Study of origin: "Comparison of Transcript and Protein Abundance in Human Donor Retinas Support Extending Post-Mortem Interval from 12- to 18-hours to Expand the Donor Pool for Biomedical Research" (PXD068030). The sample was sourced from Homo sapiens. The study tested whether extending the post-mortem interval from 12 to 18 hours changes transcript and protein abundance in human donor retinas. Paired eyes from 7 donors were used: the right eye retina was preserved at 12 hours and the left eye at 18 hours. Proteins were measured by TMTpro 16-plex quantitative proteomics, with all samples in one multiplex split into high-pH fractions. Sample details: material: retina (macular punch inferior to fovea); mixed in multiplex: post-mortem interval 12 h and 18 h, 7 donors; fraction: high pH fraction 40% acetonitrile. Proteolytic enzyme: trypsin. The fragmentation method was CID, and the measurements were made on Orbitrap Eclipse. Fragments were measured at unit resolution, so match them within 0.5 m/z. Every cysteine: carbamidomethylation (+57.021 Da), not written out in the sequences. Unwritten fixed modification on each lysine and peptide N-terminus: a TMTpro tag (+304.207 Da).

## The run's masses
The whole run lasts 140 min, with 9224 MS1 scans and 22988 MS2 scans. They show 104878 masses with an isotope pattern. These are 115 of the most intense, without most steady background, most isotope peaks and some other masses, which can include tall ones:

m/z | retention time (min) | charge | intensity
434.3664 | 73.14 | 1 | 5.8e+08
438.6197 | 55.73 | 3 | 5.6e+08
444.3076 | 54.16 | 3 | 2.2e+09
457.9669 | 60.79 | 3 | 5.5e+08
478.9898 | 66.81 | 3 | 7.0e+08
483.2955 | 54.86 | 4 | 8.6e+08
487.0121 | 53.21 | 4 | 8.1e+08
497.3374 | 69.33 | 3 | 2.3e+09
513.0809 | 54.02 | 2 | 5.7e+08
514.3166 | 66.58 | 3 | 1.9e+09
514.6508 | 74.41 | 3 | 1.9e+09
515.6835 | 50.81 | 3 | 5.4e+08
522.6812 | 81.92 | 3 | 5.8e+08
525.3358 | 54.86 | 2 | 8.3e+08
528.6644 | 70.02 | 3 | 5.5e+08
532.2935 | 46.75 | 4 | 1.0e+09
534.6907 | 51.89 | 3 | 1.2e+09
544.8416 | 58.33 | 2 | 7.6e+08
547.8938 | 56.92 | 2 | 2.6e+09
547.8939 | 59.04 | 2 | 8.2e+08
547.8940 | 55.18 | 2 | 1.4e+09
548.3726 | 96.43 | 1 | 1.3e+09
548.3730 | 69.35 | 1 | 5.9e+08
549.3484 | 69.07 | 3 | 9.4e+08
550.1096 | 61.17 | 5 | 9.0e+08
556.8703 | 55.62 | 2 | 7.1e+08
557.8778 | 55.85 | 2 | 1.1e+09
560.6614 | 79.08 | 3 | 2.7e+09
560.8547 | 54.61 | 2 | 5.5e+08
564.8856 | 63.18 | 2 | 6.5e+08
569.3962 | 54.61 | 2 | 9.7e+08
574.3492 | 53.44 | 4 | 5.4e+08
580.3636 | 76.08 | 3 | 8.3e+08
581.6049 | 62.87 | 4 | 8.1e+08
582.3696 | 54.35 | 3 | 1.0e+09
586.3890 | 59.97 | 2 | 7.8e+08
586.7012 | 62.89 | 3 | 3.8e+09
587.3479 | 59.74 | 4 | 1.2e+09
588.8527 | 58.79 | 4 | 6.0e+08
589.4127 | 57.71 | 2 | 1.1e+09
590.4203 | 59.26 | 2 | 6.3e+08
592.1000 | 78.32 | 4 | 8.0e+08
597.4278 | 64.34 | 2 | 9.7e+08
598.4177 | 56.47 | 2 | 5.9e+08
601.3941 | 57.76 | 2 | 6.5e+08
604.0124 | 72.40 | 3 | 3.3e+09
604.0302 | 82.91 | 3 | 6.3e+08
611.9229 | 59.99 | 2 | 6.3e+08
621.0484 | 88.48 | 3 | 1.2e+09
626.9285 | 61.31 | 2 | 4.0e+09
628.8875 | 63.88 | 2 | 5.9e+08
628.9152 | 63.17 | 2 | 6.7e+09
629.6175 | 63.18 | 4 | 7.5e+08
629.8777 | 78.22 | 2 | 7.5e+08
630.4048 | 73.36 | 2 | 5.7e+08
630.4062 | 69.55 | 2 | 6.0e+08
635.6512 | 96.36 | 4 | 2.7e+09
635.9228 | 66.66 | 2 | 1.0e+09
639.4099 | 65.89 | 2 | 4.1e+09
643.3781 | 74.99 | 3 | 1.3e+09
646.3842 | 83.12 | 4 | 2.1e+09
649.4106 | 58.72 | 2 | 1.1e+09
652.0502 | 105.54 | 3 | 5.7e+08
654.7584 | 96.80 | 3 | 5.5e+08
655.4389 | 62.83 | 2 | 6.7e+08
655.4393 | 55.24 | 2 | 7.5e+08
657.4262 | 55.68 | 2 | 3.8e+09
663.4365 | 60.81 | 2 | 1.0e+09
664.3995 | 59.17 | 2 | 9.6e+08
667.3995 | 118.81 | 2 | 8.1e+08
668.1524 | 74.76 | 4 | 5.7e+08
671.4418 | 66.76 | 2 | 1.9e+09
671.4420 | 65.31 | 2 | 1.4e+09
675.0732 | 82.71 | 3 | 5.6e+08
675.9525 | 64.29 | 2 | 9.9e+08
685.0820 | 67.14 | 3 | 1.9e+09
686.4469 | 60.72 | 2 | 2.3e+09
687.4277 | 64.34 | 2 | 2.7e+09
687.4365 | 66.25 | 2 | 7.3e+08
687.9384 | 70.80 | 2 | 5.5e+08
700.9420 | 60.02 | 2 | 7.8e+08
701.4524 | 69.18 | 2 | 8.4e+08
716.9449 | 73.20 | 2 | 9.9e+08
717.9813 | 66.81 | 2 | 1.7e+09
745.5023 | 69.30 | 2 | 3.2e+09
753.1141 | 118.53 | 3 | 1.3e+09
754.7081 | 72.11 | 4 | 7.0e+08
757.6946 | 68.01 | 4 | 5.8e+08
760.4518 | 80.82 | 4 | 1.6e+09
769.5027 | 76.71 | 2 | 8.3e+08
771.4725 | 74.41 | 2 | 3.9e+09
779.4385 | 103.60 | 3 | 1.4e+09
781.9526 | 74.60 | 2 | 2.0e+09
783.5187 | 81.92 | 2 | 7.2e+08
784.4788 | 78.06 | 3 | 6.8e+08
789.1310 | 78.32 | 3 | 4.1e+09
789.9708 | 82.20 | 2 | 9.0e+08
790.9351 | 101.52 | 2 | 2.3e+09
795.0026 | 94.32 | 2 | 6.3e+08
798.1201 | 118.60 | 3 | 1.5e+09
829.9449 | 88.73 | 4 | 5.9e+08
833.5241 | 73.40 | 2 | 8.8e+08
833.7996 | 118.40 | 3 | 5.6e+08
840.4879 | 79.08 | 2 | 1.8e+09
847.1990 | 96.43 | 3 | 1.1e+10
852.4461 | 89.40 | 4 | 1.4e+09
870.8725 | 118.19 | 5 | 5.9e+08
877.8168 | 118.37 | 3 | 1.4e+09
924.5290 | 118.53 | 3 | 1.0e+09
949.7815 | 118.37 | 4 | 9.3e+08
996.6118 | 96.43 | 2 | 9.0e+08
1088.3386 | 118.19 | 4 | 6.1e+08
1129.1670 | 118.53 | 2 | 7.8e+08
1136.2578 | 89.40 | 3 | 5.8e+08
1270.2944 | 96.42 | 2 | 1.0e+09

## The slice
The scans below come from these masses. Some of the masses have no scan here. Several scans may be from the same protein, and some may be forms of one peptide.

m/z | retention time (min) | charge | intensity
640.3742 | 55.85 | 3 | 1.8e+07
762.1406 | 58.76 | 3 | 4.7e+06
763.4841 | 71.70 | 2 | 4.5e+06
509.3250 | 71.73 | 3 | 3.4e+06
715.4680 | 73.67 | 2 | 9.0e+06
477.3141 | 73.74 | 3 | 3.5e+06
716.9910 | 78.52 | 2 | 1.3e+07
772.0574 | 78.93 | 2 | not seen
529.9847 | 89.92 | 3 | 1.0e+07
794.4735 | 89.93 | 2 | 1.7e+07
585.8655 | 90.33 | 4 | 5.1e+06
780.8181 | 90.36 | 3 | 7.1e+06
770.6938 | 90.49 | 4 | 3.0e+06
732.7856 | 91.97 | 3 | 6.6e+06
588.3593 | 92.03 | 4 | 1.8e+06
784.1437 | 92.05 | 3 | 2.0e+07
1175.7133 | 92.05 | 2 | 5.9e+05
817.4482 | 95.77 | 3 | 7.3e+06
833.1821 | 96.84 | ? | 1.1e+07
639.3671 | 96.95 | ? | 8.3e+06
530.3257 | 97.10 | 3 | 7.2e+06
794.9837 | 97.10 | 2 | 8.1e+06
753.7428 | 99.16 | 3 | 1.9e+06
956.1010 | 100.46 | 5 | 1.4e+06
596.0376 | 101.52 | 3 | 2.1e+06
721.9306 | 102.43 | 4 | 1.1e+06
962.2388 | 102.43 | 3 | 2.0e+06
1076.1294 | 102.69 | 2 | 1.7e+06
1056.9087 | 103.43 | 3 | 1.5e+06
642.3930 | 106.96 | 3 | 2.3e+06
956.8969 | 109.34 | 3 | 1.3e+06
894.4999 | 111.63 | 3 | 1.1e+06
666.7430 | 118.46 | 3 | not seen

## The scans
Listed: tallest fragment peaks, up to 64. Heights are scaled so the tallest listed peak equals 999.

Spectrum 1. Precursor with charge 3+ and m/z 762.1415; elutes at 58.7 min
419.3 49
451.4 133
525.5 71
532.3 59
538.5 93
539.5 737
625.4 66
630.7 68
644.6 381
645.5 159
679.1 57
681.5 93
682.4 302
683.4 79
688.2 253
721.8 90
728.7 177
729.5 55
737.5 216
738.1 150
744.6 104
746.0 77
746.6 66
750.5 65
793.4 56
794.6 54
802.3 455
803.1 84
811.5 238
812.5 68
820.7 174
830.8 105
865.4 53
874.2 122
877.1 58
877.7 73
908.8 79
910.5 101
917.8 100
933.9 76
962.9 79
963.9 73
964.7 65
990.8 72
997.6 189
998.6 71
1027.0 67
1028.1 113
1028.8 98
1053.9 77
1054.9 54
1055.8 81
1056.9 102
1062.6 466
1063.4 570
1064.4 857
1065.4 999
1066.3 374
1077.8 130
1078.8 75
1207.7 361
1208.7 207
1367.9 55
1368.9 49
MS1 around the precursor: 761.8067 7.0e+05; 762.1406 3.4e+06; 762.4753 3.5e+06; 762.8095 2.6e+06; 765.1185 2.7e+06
Top hit: NLLKPISVEGSSK [0.99]
Protein: Calcyclin-binding protein (CACYBP, Q9HB71)
Fragment assignments: 419.3 (b1), 451.4 (y1), 532.3 (b2), 538.5 (y2), 539.5 (b4++), 625.4 (y3), 644.6 (b6++), 679.1 (b7-H2O++), 682.4 (y4), 683.4 (y4 M+1), 688.2 (b7++), 728.7 (b8-H2O++), 737.5 (b8++), 802.3 (b9++), 811.5 (y5), 812.5 (y5 M+1), 820.7 (y10++), 830.8 (b10++), 874.2 (b11++), 877.1 (y11++), 910.5 (y6), 917.8 (b12++), 933.9 (y12++), 997.6 (y7), 998.6 (y7 M+1), 1077.8 (b4), 1078.8 (b4 M+1), 1207.7 (y9), 1208.7 (y9 M+1)

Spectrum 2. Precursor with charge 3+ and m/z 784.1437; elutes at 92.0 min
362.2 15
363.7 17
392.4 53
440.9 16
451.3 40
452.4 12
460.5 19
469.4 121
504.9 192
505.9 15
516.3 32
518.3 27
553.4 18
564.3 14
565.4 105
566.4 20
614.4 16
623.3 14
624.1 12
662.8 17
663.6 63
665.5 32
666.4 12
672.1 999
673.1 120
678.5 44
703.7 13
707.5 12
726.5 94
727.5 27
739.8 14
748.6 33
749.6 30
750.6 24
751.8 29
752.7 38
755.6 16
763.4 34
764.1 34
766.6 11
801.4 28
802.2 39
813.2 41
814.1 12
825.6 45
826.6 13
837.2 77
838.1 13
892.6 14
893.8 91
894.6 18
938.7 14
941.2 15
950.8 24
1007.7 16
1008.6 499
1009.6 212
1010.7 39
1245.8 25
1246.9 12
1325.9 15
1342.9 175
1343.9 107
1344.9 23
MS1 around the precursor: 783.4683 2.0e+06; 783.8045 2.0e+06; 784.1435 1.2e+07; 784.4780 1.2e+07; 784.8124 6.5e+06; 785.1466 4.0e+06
Top hit: GPGPLGPGAPPPLLFLNK [0.99]
Protein: Reticulon-1 (RTN1, Q16799)
Fragment assignments: 451.3 (y1), 452.4 (y1 M+1), 469.4 (b8++), 504.9 (b9++), 516.3 (b3), 565.4 (y2), 566.4 (y2 M+1), 672.1 (y9++), 678.5 (y3), 726.5 (b5), 727.5 (b5 M+1), 813.2 (y13++), 825.6 (y4), 826.6 (y4 M+1), 837.2 (b15++), 893.8 (b16++), 950.8 (b17++), 1008.6 (b9), 1009.6 (b9 M+1), 1245.8 (y8), 1246.9 (y8 M+1), 1342.9 (y9), 1343.9 (y9 M+1)

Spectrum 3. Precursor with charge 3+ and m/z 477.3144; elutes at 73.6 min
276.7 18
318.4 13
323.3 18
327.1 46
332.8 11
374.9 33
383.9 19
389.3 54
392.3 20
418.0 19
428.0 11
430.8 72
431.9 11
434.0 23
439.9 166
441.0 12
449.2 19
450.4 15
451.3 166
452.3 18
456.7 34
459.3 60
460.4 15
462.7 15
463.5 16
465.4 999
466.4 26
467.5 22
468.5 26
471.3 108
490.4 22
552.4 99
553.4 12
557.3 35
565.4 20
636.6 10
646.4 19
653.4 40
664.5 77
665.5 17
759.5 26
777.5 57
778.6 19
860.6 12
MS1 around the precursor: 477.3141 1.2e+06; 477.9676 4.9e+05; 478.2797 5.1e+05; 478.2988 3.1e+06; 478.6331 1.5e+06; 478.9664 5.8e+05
Top hit: LFVLTTK [0.99]
Protein: NudC domain-containing protein 1 (NUDCD1, Q96RS6)
Fragment assignments: 374.9 (y4-H2O++), 389.3 (b4++), 430.8 (b5-H2O++), 439.9 (b5++), 451.3 (y1), 452.3 (y1 M+1), 471.3 (parent-H2O+++), 490.4 (b6++), 552.4 (y2), 553.4 (y2 M+1), 565.4 (b2), 653.4 (y3), 664.5 (b3), 665.5 (b3 M+1), 759.5 (b4-H2O), 777.5 (b4), 778.6 (b4 M+1)

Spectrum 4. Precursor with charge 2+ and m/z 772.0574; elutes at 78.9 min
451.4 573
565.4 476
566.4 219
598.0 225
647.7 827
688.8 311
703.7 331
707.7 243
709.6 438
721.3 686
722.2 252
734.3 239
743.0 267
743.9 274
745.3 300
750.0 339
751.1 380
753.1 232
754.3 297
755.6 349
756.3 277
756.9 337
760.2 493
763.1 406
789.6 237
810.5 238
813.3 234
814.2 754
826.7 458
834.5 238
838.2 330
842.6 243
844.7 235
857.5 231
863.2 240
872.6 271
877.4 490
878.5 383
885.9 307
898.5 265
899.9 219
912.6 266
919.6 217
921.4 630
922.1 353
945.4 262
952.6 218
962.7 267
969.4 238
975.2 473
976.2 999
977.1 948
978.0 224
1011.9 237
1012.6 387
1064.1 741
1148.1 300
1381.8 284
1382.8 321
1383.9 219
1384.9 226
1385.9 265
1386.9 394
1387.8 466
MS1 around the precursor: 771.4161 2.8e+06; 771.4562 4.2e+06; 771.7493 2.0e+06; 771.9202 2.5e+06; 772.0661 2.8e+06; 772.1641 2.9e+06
Top hit: no reliable match

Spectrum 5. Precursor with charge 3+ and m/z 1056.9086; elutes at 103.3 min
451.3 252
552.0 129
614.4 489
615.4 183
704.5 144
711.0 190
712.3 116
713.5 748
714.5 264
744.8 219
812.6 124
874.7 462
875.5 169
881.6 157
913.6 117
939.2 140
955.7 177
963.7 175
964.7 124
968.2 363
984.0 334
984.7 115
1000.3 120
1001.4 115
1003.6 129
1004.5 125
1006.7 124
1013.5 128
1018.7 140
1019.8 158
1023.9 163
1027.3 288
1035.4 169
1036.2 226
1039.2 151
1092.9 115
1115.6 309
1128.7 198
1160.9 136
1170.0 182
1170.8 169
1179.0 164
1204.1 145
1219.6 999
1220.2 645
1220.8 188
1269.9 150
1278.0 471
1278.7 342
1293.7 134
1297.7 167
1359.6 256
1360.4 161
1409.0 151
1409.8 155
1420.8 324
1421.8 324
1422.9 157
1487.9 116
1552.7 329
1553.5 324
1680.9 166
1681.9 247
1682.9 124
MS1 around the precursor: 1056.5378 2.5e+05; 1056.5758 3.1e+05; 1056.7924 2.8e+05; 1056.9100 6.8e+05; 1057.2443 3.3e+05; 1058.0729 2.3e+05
Top hit: VIGEFLSN[Deamidated]QQPYPQFMATVVYK [0.40]; VIGEFLSNQQPYPQFMATVVYK isolated at M+1 [0.30]; VIGEFLSNQ[Deamidated]QPYPQFMATVVYK [0.15]
A deamidated peptide is hard to tell from a heavier isotope of the unmodified one.
Protein: Huntingtin (HTT, P42858)
Fragment assignments (best match): 451.3 (y1), 614.4 (y2), 615.4 (y2 M+1), 713.5 (y3), 714.5 (y3 M+1), 812.6 (y4), 874.7 (y12++), 913.6 (y5), 963.7 (b6), 964.7 (b6 M+1), 984.7 (y6), 1018.7 (b15-H2O++), 1092.9 (b16++), 1115.6 (y7), 1128.7 (b17++), 1219.6 (b19-H2O++), 1278.0 (b20++), 1293.7 (b9), 1359.6 (b21++), 1421.8 (b10), 1422.9 (b10 M+1), 1487.9 (y10), 1681.9 (b12), 1682.9 (b12 M+1)

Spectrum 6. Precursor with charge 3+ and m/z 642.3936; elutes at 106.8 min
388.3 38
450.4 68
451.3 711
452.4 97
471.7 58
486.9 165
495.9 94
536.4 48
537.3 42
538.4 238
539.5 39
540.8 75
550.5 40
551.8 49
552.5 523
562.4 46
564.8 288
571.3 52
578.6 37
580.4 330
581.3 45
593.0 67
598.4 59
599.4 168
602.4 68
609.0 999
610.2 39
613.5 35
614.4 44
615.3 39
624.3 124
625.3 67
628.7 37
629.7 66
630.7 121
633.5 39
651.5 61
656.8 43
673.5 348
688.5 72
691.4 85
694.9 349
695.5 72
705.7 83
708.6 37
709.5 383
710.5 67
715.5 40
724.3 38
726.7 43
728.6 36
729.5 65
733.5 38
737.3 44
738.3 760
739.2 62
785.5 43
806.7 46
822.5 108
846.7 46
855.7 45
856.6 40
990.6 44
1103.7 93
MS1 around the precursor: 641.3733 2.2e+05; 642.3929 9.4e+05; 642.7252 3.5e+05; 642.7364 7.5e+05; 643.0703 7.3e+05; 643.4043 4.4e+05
Top hit: LALMLSGLIEEK [0.99]
Protein: Melanoma inhibitory activity protein 2 (MIA2, Q96PC5)
Fragment assignments: 451.3 (y1), 452.4 (y1 M+1), 486.9 (b7-H2O++), 495.9 (b7++), 552.5 (b8++), 562.4 (y2-H2O), 580.4 (y2), 581.3 (y2 M+1), 602.4 (b3), 609.0 (b9++), 673.5 (b10++), 691.4 (y3-H2O), 709.5 (y3), 710.5 (y3 M+1), 715.5 (b4-H2O), 733.5 (b4), 738.3 (b11++), 822.5 (y4), 846.7 (b5), 990.6 (b7), 1103.7 (b8)

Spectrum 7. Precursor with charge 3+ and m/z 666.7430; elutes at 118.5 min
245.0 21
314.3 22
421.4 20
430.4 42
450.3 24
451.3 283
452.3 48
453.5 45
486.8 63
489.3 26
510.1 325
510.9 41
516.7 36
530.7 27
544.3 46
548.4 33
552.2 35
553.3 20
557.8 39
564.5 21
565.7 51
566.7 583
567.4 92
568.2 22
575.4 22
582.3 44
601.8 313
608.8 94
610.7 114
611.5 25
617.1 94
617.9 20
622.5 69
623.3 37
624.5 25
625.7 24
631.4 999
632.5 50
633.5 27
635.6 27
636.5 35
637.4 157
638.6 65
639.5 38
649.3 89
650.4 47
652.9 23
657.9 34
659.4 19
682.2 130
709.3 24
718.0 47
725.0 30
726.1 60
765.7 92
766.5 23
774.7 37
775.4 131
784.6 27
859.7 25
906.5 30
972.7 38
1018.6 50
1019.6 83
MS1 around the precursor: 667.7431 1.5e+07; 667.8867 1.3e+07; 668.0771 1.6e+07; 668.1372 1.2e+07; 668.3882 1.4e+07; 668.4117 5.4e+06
Top hit: LFLVQDLVDSLK [0.90]
Protein: Reticulon-1 (RTN1, Q16799)
Fragment assignments: 451.3 (y1), 452.3 (y1 M+1), 564.5 (y2), 567.4 (b7++), 617.1 (b8++), 765.7 (b11-H2O++)

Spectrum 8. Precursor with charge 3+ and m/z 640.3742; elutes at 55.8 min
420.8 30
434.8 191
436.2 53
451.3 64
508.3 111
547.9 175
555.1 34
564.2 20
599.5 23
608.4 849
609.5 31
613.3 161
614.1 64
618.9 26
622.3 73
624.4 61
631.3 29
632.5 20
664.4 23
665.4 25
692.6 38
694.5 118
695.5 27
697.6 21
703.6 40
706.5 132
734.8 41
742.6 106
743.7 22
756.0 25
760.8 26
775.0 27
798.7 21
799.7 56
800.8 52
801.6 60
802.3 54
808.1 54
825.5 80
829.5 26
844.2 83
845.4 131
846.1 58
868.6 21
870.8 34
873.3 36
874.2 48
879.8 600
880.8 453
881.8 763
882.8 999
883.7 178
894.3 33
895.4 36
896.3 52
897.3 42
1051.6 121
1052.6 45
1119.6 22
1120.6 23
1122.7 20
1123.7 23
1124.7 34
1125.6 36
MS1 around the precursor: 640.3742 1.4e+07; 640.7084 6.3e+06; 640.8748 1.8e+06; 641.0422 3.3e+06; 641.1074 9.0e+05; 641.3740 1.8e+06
Top hit: MKPEMWGK [0.99]
Protein: Eukaryotic translation initiation factor 3 subunit C-like protein (EIF3CL, B5ME19) (or a close relative)
Fragment assignments: 434.8 (b2++), 436.2 (b1), 451.3 (y1), 508.3 (y2), 547.9 (b4++), 613.3 (b5++), 694.5 (y3), 695.5 (y3 M+1), 706.5 (b6++), 742.6 (y7++), 825.5 (y4), 868.6 (b2), 1051.6 (y6), 1052.6 (y6 M+1)

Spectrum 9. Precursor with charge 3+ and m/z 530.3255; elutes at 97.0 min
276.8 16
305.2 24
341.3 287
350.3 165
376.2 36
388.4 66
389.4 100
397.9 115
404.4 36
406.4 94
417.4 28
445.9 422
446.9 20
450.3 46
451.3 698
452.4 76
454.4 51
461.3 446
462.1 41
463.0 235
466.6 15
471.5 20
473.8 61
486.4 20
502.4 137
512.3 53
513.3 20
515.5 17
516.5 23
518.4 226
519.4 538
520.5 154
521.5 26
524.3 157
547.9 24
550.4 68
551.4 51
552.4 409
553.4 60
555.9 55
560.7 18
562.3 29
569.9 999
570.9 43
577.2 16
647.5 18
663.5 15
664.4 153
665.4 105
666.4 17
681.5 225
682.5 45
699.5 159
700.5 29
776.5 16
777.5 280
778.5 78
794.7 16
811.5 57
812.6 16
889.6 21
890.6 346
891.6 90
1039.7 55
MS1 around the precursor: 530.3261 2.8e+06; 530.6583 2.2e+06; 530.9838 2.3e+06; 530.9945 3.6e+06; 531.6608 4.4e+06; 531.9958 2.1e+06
Top hit: LMDLLFTK [0.99]
Protein: Sodium-driven chloride bicarbonate exchanger (SLC4A10, Q6U841)
Fragment assignments: 350.3 (y3++), 389.4 (b4++), 397.9 (y4-H2O++), 445.9 (b5++), 451.3 (y1), 452.4 (y1 M+1), 454.4 (y5-H2O++), 519.4 (b6++), 524.3 (parent-H2O+++), 552.4 (y2), 553.4 (y2 M+1), 569.9 (b7++), 664.4 (b3), 681.5 (y3-H2O), 699.5 (y3), 700.5 (y3 M+1), 777.5 (b4), 778.5 (b4 M+1), 812.6 (y4), 890.6 (b5), 891.6 (b5 M+1)

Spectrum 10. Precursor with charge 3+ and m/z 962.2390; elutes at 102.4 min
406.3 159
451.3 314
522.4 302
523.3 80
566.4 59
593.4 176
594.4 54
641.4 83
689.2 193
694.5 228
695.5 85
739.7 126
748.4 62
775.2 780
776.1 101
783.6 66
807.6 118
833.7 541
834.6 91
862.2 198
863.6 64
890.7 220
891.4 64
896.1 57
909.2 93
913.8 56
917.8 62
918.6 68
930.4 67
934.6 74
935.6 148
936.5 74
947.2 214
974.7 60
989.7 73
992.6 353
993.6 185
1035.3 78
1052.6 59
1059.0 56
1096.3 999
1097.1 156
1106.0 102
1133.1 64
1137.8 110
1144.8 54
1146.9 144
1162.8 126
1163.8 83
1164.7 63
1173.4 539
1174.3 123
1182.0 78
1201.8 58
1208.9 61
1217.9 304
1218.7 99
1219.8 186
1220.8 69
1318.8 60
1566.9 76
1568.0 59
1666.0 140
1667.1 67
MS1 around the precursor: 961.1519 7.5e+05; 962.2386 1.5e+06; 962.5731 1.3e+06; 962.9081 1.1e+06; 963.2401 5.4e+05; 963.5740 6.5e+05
Top hit: TPPPELLQTLTAVGGIGQLTAAK [0.99]
Protein: Huntingtin (HTT, P42858)
Fragment assignments: 406.3 (b1), 451.3 (y1), 522.4 (y2), 523.3 (y2 M+1), 593.4 (y3), 594.4 (y3 M+1), 641.4 (b9++), 694.5 (y4), 739.7 (b11-H2O++), 748.4 (b11++), 775.2 (b12-H2O++), 807.6 (y5), 833.7 (b13++), 862.2 (b14++), 890.7 (b15++), 918.6 (y6-NH3), 935.6 (y6), 936.5 (y6 M+1), 947.2 (b16++), 974.7 (y7-H2O), 992.6 (y7), 993.6 (y7 M+1), 1052.6 (b7), 1096.3 (b19++), 1137.8 (b20-H2O++), 1144.8 (y9-H2O), 1146.9 (b20++), 1162.8 (y9), 1163.8 (y9 M+1), 1173.4 (b21-H2O++), 1201.8 (y10-H2O), 1208.9 (b22-H2O++), 1217.9 (b22++), 1219.8 (y10), 1220.8 (y10 M+1), 1318.8 (y11), 1566.9 (b12), 1568.0 (b12 M+1), 1666.0 (b13), 1667.1 (b13 M+1)

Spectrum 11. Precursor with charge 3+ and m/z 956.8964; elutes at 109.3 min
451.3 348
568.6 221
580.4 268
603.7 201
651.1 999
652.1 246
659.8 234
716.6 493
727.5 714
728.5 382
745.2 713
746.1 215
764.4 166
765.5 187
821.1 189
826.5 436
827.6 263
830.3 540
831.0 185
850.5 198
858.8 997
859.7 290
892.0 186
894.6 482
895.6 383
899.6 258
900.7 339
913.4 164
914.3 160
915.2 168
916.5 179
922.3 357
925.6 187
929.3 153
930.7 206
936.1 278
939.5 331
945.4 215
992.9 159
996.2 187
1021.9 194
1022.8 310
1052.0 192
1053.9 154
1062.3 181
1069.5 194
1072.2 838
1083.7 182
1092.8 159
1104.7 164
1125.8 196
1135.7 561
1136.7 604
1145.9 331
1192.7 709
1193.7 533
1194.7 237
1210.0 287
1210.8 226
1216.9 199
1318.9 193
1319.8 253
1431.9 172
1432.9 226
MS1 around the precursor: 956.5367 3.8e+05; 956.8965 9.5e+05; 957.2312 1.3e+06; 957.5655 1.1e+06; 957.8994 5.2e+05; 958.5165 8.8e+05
Top hit: SLFGGQPLTILGSTGPVLVFEK [0.99]
Protein: Sodium-driven chloride bicarbonate exchanger (SLC4A10, Q6U841)
Fragment assignments: 451.3 (y1), 568.6 (y7++), 580.4 (y2), 716.6 (b11++), 727.5 (y3), 728.5 (y3 M+1), 745.2 (b12++), 826.5 (y4), 827.6 (y4 M+1), 894.6 (b6), 930.7 (y15-H2O++), 939.5 (y5 or y15++), 1104.7 (b8), 1135.7 (y7), 1192.7 (y8), 1193.7 (y8 M+1), 1210.0 (b21++), 1318.9 (b10), 1431.9 (b11)

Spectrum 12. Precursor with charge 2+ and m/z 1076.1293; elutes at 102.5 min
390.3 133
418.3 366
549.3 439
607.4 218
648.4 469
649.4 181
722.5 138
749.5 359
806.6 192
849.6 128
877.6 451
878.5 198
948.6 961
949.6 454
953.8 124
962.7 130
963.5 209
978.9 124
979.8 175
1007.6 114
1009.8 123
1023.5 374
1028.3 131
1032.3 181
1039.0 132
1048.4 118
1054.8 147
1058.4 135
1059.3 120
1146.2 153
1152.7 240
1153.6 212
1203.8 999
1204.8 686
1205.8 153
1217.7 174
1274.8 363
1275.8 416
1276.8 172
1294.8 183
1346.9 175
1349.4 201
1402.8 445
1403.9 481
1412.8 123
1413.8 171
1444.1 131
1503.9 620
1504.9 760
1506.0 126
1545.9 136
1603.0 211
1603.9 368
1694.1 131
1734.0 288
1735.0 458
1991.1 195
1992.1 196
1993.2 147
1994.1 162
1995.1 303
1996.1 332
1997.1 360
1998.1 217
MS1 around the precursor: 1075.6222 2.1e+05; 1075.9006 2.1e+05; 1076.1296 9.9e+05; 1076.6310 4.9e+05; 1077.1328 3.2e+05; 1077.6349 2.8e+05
Top hit: LMVTGAAPVSATVLTFLR [0.99]
Protein: Long-chain-fatty-acid--CoA ligase 1 (ACSL1, P33121)
Fragment assignments: 390.3 (a1), 418.3 (b1), 549.3 (b2), 648.4 (b3), 649.4 (y5), 749.5 (b4), 806.6 (b5), 849.6 (y7), 877.6 (b6), 878.5 (b6 M+1), 948.6 (b7), 949.6 (b7 M+1), 1007.6 (y9), 1203.8 (y11), 1204.8 (y11 M+1), 1274.8 (y12), 1402.8 (y14), 1403.9 (b12), 1503.9 (y15), 1603.0 (y16), 1734.0 (y17)

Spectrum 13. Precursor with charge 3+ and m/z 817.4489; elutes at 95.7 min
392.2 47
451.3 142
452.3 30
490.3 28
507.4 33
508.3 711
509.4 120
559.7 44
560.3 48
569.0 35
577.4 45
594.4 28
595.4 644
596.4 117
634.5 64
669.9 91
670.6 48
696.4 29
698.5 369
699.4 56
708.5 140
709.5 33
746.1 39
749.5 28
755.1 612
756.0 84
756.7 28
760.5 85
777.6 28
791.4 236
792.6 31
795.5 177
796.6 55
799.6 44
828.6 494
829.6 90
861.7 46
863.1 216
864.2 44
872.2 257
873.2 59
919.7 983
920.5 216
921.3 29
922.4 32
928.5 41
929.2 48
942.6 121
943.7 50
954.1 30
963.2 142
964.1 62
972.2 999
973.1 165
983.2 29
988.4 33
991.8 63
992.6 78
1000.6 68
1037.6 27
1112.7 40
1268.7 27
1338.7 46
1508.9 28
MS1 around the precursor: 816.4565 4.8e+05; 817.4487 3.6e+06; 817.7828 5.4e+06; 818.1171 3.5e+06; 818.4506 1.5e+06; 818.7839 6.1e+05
Top hit: SPASLTMSGMAGLFSISGK [0.99]
Protein: Thioredoxin-related transmembrane protein 4 (TMX4, Q9H1E5)
Fragment assignments: 392.2 (b1), 451.3 (y1), 452.3 (y1 M+1), 490.3 (y2-H2O), 508.3 (y2), 509.4 (y2 M+1), 569.0 (b9++), 577.4 (y3-H2O), 595.4 (y3), 596.4 (y3 M+1), 634.5 (b10++), 669.9 (b11++), 698.5 (b12++), 708.5 (y4), 709.5 (y4 M+1), 755.1 (b13++), 760.5 (b5), 777.6 (y5-H2O), 795.5 (y5), 796.6 (y5 M+1), 828.6 (b14++), 863.1 (b15-H2O++), 872.2 (b15++), 919.7 (b16-H2O++), 928.5 (b16++), 942.6 (y6), 943.7 (y6 M+1), 963.2 (b17-H2O++), 972.2 (b17++), 992.6 (b7), 1000.6 (b18++), 1037.6 (y7-H2O), 1112.7 (y8), 1338.7 (b11), 1508.9 (b13)

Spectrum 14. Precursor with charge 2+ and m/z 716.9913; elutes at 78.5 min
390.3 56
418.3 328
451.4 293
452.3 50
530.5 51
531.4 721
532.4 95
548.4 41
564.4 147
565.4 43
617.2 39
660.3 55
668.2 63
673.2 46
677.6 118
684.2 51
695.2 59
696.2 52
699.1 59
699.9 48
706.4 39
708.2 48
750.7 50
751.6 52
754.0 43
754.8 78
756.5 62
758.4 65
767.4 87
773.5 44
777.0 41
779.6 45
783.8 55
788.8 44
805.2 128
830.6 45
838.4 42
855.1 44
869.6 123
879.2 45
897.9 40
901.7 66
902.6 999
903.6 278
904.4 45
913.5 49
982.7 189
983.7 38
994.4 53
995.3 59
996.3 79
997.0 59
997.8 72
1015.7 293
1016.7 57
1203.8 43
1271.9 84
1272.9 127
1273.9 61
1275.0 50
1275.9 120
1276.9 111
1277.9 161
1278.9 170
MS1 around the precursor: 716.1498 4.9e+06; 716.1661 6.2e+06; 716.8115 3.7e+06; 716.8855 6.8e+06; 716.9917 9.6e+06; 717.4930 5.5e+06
Top hit: LLPQLLK [0.90]
Protein: Arylsulfatase B (ARSB, P15848)
Fragment assignments: 390.3 (a1), 418.3 (b1), 451.4 (y1), 452.3 (y1 M+1), 531.4 (b2), 532.4 (b2 M+1), 564.4 (y2), 565.4 (y2 M+1), 677.6 (y3), 756.5 (b4), 869.6 (b5), 902.6 (y5), 903.6 (y5 M+1), 982.7 (b6), 983.7 (b6 M+1), 1015.7 (y6), 1016.7 (y6 M+1)

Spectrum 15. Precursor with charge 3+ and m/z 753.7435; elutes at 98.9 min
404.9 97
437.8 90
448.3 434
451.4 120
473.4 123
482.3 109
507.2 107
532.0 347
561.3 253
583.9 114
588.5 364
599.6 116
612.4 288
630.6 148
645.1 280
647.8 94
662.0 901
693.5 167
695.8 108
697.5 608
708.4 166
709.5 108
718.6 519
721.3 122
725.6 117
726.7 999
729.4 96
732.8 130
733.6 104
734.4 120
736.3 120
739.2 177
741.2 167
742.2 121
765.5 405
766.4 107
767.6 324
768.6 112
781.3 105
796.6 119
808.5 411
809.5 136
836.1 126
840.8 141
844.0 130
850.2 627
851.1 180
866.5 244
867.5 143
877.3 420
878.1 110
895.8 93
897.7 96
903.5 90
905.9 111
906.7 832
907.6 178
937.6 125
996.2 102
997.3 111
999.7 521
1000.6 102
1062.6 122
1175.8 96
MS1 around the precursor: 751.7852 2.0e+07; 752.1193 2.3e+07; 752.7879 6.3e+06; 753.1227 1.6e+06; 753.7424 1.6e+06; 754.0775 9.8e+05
Top hit: LSTAQSAVLM[Oxidation]ATGFIWSR [0.99]
Protein: Mitochondrial pyruvate carrier 2 (MPC2, O95563)
Fragment assignments: 448.3 (y3), 561.3 (y4), 588.5 (b9++), 599.6 (y10++), 662.0 (b10++), 697.5 (b11++), 708.4 (y5), 765.5 (y6), 766.4 (y6 M+1), 767.6 (b13-H2O++), 850.2 (b14++), 866.5 (y7), 867.5 (y7 M+1), 897.7 (b15-H2O++), 906.7 (b15++), 937.6 (y8), 999.7 (b16++), 1062.6 (b8), 1175.8 (b9)

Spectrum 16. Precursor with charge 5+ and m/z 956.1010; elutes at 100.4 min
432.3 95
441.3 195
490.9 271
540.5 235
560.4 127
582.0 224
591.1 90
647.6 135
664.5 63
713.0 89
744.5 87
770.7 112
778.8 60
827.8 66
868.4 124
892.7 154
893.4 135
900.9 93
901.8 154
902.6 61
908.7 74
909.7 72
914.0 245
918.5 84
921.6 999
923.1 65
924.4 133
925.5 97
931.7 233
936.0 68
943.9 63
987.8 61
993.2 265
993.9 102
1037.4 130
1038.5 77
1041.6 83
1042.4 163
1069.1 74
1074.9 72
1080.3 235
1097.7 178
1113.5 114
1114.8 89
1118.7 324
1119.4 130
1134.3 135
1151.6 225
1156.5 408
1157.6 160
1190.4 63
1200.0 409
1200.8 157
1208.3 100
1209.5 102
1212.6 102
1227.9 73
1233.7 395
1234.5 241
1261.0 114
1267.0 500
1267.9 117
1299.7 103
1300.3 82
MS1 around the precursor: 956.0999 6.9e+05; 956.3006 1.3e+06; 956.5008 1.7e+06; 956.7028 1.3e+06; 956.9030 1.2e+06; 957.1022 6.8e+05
Top hit: unidentified

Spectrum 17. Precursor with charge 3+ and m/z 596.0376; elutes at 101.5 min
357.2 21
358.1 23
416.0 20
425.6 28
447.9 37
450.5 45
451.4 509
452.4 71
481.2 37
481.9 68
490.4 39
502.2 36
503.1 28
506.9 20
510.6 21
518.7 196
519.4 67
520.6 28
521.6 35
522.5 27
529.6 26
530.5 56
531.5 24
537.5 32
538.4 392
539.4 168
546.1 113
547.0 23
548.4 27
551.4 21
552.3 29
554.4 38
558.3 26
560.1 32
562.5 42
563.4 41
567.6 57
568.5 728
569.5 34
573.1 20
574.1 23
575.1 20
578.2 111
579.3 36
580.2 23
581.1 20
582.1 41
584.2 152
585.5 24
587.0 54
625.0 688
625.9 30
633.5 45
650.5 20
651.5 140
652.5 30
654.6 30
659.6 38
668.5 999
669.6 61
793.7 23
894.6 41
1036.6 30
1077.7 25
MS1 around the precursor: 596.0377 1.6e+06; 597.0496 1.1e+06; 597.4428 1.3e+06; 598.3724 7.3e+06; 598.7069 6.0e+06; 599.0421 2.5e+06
Top hit: FVSVLEGVLSK [0.99]
Protein: Calcium-dependent secretion activator 2 (CADPS2, Q86UW7)
Fragment assignments: 451.4 (y1), 518.7 (b7++), 538.4 (y2), 539.4 (y2 M+1), 551.4 (b2), 568.5 (b8++), 625.0 (b9++), 651.5 (y3), 652.5 (y3 M+1), 1036.6 (b7)

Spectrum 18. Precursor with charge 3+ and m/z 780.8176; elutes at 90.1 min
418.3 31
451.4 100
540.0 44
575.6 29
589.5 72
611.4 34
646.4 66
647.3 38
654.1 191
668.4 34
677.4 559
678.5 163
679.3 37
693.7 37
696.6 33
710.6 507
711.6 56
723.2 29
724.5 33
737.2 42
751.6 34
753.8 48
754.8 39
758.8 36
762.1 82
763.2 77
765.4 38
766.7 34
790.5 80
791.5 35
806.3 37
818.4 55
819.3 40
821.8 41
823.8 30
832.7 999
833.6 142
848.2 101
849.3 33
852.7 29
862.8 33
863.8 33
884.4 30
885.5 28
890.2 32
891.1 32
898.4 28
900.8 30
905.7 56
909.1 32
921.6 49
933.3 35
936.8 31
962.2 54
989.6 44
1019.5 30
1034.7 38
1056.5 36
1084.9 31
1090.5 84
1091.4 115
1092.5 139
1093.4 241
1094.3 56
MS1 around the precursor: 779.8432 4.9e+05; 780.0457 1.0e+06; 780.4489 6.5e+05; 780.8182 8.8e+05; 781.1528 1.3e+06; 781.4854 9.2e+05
Top hit: LLDKVELMLPEK [0.99]
Protein: Mitochondrial pyruvate carrier 2 (MPC2, O95563)
Fragment assignments: 418.3 (b1), 451.4 (y1), 646.4 (b3), 654.1 (b6++), 677.4 (y3), 678.5 (y3 M+1), 710.6 (b7++), 790.5 (y4), 791.5 (y4 M+1), 832.7 (b9++), 848.2 (y9++), 905.7 (y10++), 921.6 (y5), 962.2 (y11++), 1034.7 (y6)

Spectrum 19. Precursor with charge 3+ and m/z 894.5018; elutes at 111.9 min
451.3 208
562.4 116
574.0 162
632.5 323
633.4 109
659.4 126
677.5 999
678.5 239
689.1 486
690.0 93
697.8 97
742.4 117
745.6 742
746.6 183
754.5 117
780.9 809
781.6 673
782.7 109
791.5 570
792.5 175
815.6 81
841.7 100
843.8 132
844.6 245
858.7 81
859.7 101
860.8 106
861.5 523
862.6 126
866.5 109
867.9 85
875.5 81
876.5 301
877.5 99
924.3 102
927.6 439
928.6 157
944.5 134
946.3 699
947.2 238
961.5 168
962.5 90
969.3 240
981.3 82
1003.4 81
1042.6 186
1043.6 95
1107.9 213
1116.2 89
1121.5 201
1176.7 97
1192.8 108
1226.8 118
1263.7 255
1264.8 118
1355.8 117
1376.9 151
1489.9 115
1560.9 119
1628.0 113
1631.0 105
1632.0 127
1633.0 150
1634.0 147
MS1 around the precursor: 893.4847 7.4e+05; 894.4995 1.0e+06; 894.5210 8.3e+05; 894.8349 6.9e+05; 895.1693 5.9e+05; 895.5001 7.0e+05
Top hit: QSILDMTAVLLACGINPEK [0.99]
Protein: Tryptophan--tRNA ligase, mitochondrial (WARS2, Q9UGM6)
Fragment assignments: 451.3 (y1), 562.4 (y2-H2O), 632.5 (b9++), 659.4 (y3-H2O), 677.5 (y3), 678.5 (y3 M+1), 689.1 (b10++), 745.6 (b11++), 780.9 (b12++), 791.5 (y4), 792.5 (y4 M+1), 861.5 (b5), 862.6 (b5 M+1), 944.5 (y6-NH3), 946.3 (b15++), 961.5 (y6), 962.5 (y6 M+1), 1042.6 (b17-H2O++), 1116.2 (b18++ or y18-H2O++), 1121.5 (y7), 1192.8 (y8), 1263.7 (b9), 1264.8 (b9 M+1), 1376.9 (b10), 1489.9 (b11), 1560.9 (b12)

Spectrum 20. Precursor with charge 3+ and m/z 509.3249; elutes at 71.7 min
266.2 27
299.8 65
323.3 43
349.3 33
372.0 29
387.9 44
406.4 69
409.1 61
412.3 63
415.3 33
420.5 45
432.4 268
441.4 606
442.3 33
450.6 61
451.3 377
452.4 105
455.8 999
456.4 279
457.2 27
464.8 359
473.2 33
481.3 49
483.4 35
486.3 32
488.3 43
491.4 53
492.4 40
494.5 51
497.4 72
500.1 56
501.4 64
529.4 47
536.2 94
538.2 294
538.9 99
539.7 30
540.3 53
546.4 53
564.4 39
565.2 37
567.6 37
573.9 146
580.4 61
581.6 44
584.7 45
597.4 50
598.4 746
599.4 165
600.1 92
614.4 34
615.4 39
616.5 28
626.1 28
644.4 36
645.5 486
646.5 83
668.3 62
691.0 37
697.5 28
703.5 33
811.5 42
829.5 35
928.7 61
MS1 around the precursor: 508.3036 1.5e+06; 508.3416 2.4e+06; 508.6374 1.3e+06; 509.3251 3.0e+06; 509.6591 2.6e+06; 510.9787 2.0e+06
Top hit: LQVPSVFK [0.98]
Protein: Sodium-driven chloride bicarbonate exchanger (SLC4A10, Q6U841) (or a close relative)
Fragment assignments: 432.4 (y5-H2O++), 441.4 (y5++), 451.3 (y1), 452.4 (y1 M+1), 455.8 (b6-H2O++), 464.8 (b6++), 538.2 (b7++), 546.4 (b2), 598.4 (y2), 599.4 (y2 M+1), 645.5 (b3), 646.5 (b3 M+1), 697.5 (y3), 829.5 (b5), 928.7 (b6)

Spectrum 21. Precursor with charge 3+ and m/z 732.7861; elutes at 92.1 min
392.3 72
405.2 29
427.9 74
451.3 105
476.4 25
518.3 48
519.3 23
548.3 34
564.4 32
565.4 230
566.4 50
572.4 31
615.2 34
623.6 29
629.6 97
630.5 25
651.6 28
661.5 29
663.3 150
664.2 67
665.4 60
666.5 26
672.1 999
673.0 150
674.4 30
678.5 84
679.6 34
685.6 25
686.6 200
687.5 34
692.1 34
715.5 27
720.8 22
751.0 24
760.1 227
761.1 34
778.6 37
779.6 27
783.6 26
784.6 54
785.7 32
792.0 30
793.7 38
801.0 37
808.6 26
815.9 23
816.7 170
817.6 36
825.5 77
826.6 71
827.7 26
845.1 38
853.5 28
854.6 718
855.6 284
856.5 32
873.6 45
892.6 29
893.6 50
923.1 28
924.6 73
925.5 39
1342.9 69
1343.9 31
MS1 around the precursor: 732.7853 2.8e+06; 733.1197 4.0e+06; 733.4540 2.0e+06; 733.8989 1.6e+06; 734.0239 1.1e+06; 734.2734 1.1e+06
Against scan 2, the neutral mass is about 154.07 Da lighter. Recurring here: that scan's y1, y2, y3, y4, y9 and y9++. Moved by the same mass, divided by the ion's charge: that scan's b5 to 572.4 (b3 here), b9 to 854.6 (b7 here), b15++ to 760.1 (b13++ here), b16++ to 816.7 (b14++ here), b17++ to 873.6 (b15++ here).
Top hit: GPLGPGAPPPLLFLNK [0.99]
Protein: Reticulon-1 (RTN1, Q16799)
Fragment assignments: 451.3 (y1), 476.4 (b8++), 548.3 (y2-NH3), 565.4 (y2), 566.4 (y2 M+1), 572.4 (b3), 623.6 (y8++), 629.6 (b4), 630.5 (b4 M+1), 672.1 (y9++), 678.5 (y3), 679.6 (y3 M+1), 686.6 (b12++), 760.1 (b13++), 783.6 (b6), 784.6 (y12++), 816.7 (b14++), 825.5 (y4), 854.6 (b7), 855.6 (b7 M+1), 873.6 (b15++), 1342.9 (y9), 1343.9 (y9 M+1)

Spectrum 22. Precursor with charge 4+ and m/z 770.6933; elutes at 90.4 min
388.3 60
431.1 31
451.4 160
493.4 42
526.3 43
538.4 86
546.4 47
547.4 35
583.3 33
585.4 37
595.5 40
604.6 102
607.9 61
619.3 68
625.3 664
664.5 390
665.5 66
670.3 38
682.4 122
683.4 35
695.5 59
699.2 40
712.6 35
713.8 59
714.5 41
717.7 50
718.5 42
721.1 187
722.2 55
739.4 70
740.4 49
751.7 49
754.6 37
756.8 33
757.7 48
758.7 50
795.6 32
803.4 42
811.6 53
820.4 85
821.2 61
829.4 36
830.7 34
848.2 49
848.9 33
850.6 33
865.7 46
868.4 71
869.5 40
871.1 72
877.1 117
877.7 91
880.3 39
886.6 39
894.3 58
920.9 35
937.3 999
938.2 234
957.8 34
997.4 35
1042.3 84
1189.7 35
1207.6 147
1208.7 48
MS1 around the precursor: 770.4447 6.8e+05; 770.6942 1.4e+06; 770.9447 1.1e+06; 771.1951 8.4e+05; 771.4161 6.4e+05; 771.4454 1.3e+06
Relative to scan 1, this peptide measures about 795.34 Da heavier. The peaks in common include scan 1's y1, y2, y3, y4, y9, y10++ and y11++. Moved by the same mass, divided by the ion's charge: that scan's b4++ to 937.3 (b11++ here), b6++ to 1042.3 (b13++ here).
Top hit: SYSMIVN[Deamidated]NLLKPISVEGSSK [0.55]; SYSMIVNN[Deamidated]LLKPISVEGSSK [0.40]
The doubt is over which residue is modified.
Protein: Calcyclin-binding protein (CACYBP, Q9HB71)
Fragment assignments (best match): 451.4 (y1), 538.4 (y2), 604.6 (y9++), 625.3 (y3), 664.5 (b9++), 682.4 (y4), 683.4 (y4 M+1), 721.1 (b10++), 820.4 (y10++), 877.1 (y11++), 886.6 (b5), 937.3 (b11++), 1042.3 (b13++), 1189.7 (y9-H2O), 1207.6 (y9), 1208.7 (y9 M+1)

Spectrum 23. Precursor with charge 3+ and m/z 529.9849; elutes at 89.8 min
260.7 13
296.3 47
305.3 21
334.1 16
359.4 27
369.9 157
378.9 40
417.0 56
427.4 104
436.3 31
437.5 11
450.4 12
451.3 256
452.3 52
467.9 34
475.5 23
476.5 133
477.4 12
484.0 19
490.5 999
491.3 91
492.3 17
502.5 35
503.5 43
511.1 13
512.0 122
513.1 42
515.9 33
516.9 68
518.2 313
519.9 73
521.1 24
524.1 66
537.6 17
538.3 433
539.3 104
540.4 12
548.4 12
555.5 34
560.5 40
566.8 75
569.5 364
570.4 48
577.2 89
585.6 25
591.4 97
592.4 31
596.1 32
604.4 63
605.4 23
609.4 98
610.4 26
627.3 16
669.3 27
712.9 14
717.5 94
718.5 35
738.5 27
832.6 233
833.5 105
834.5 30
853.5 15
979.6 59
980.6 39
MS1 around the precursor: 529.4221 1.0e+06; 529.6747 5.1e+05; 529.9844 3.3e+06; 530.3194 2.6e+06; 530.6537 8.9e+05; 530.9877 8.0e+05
Top hit: WLLDFASK [0.99]
Protein: Long-chain-fatty-acid--CoA ligase 1 (ACSL1, P33121)
Fragment assignments: 305.3 (y3++), 369.9 (y4-H2O++), 378.9 (y4++), 417.0 (b4++), 427.4 (y5-H2O++), 436.3 (y5++), 451.3 (y1), 452.3 (y1 M+1), 490.5 (b5++), 538.3 (y2), 539.3 (y2 M+1), 569.5 (b7++), 591.4 (y3-H2O), 604.4 (b2), 605.4 (b2 M+1), 609.4 (y3), 610.4 (y3 M+1), 717.5 (b3), 718.5 (b3 M+1), 738.5 (y4-H2O), 832.6 (b4), 833.5 (b4 M+1), 979.6 (b5), 980.6 (b5 M+1)

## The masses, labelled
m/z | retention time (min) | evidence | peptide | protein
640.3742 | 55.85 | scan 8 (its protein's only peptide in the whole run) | MKPEMWGK | EIF3CL (or a close relative) (rests on one peptide)
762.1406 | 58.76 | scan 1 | NLLKPISVEGSSK | CACYBP
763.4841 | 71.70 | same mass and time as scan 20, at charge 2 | LQVPSVFK | SLC4A10 (or a close relative)
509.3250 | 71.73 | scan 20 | LQVPSVFK | SLC4A10 (or a close relative)
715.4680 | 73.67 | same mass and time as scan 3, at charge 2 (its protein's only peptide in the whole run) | LFVLTTK | NUDCD1 (rests on one peptide)
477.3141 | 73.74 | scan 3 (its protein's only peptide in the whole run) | LFVLTTK | NUDCD1 (rests on one peptide)
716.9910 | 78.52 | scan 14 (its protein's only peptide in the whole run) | LLPQLLK | ARSB (rests on one peptide)
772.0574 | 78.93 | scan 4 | unlabelled | -
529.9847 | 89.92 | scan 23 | WLLDFASK | ACSL1
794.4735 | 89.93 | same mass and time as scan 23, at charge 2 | WLLDFASK | ACSL1
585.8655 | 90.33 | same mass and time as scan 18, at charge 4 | LLDKVELMLPEK | MPC2
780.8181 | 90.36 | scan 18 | LLDKVELMLPEK | MPC2
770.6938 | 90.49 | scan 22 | SYSMIVN[Deamidated]NLLKPISVEGSSK (site uncertain) | CACYBP
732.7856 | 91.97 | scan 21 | GPLGPGAPPPLLFLNK | RTN1
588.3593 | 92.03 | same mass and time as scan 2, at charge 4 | GPGPLGPGAPPPLLFLNK | RTN1
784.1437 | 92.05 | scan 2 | GPGPLGPGAPPPLLFLNK | RTN1
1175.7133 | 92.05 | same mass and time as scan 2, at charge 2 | GPGPLGPGAPPPLLFLNK | RTN1
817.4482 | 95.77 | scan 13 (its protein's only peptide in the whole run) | SPASLTMSGMAGLFSISGK | TMX4 (rests on one peptide)
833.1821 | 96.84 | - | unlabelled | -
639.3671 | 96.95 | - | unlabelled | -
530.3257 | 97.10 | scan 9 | LMDLLFTK | SLC4A10
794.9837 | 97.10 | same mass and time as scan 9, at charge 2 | LMDLLFTK | SLC4A10
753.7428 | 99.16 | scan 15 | LSTAQSAVLM[Oxidation]ATGFIWSR | MPC2
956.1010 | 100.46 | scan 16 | unlabelled | -
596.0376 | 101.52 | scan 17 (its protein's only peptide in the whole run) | FVSVLEGVLSK | CADPS2 (rests on one peptide)
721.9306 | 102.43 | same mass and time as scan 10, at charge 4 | TPPPELLQTLTAVGGIGQLTAAK | HTT
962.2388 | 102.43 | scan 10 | TPPPELLQTLTAVGGIGQLTAAK | HTT
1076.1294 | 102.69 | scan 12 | LMVTGAAPVSATVLTFLR | ACSL1
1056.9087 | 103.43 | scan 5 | VIGEFLSN[Deamidated]QQPYPQFMATVVYK (uncertain) | HTT
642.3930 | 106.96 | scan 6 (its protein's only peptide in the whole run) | LALMLSGLIEEK | MIA2 (rests on one peptide)
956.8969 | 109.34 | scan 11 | SLFGGQPLTILGSTGPVLVFEK | SLC4A10
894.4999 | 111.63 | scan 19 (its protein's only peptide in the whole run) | QSILDMTAVLLACGINPEK | WARS2 (rests on one peptide)
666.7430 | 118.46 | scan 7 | LFLVQDLVDSLK | RTN1

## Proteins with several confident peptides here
- Scans 1 and 22: 2 peptides of Calcyclin-binding protein (CACYBP, Q9HB71). These scans cover residues 124-143 of its 228 residues.
- Scans 2, 7 and 21: 3 peptides of Reticulon-1 (RTN1, Q16799). These scans cover residues 569-586 and 693-704 of its 776 residues.
- Scans 5 and 10: 2 peptides of Huntingtin (HTT, P42858). These scans cover residues 386-408 and 2997-3018 of its 3142 residues.
- Scans 9, 11 and 20: 3 peptides of Sodium-driven chloride bicarbonate exchanger (SLC4A10, Q6U841). These scans cover residues 556-577, 786-793 and 1022-1029 of its 1118 residues. 1 of the peptides could also come from a close relative.
- Scans 12 and 23: 2 peptides of Long-chain-fatty-acid--CoA ligase 1 (ACSL1, P33121). These scans cover residues 388-395 and 430-447 of its 698 residues.
- Scans 15 and 18: 2 peptides of Mitochondrial pyruvate carrier 2 (MPC2, O95563). These scans cover residues 16-27 and 67-84 of its 127 residues.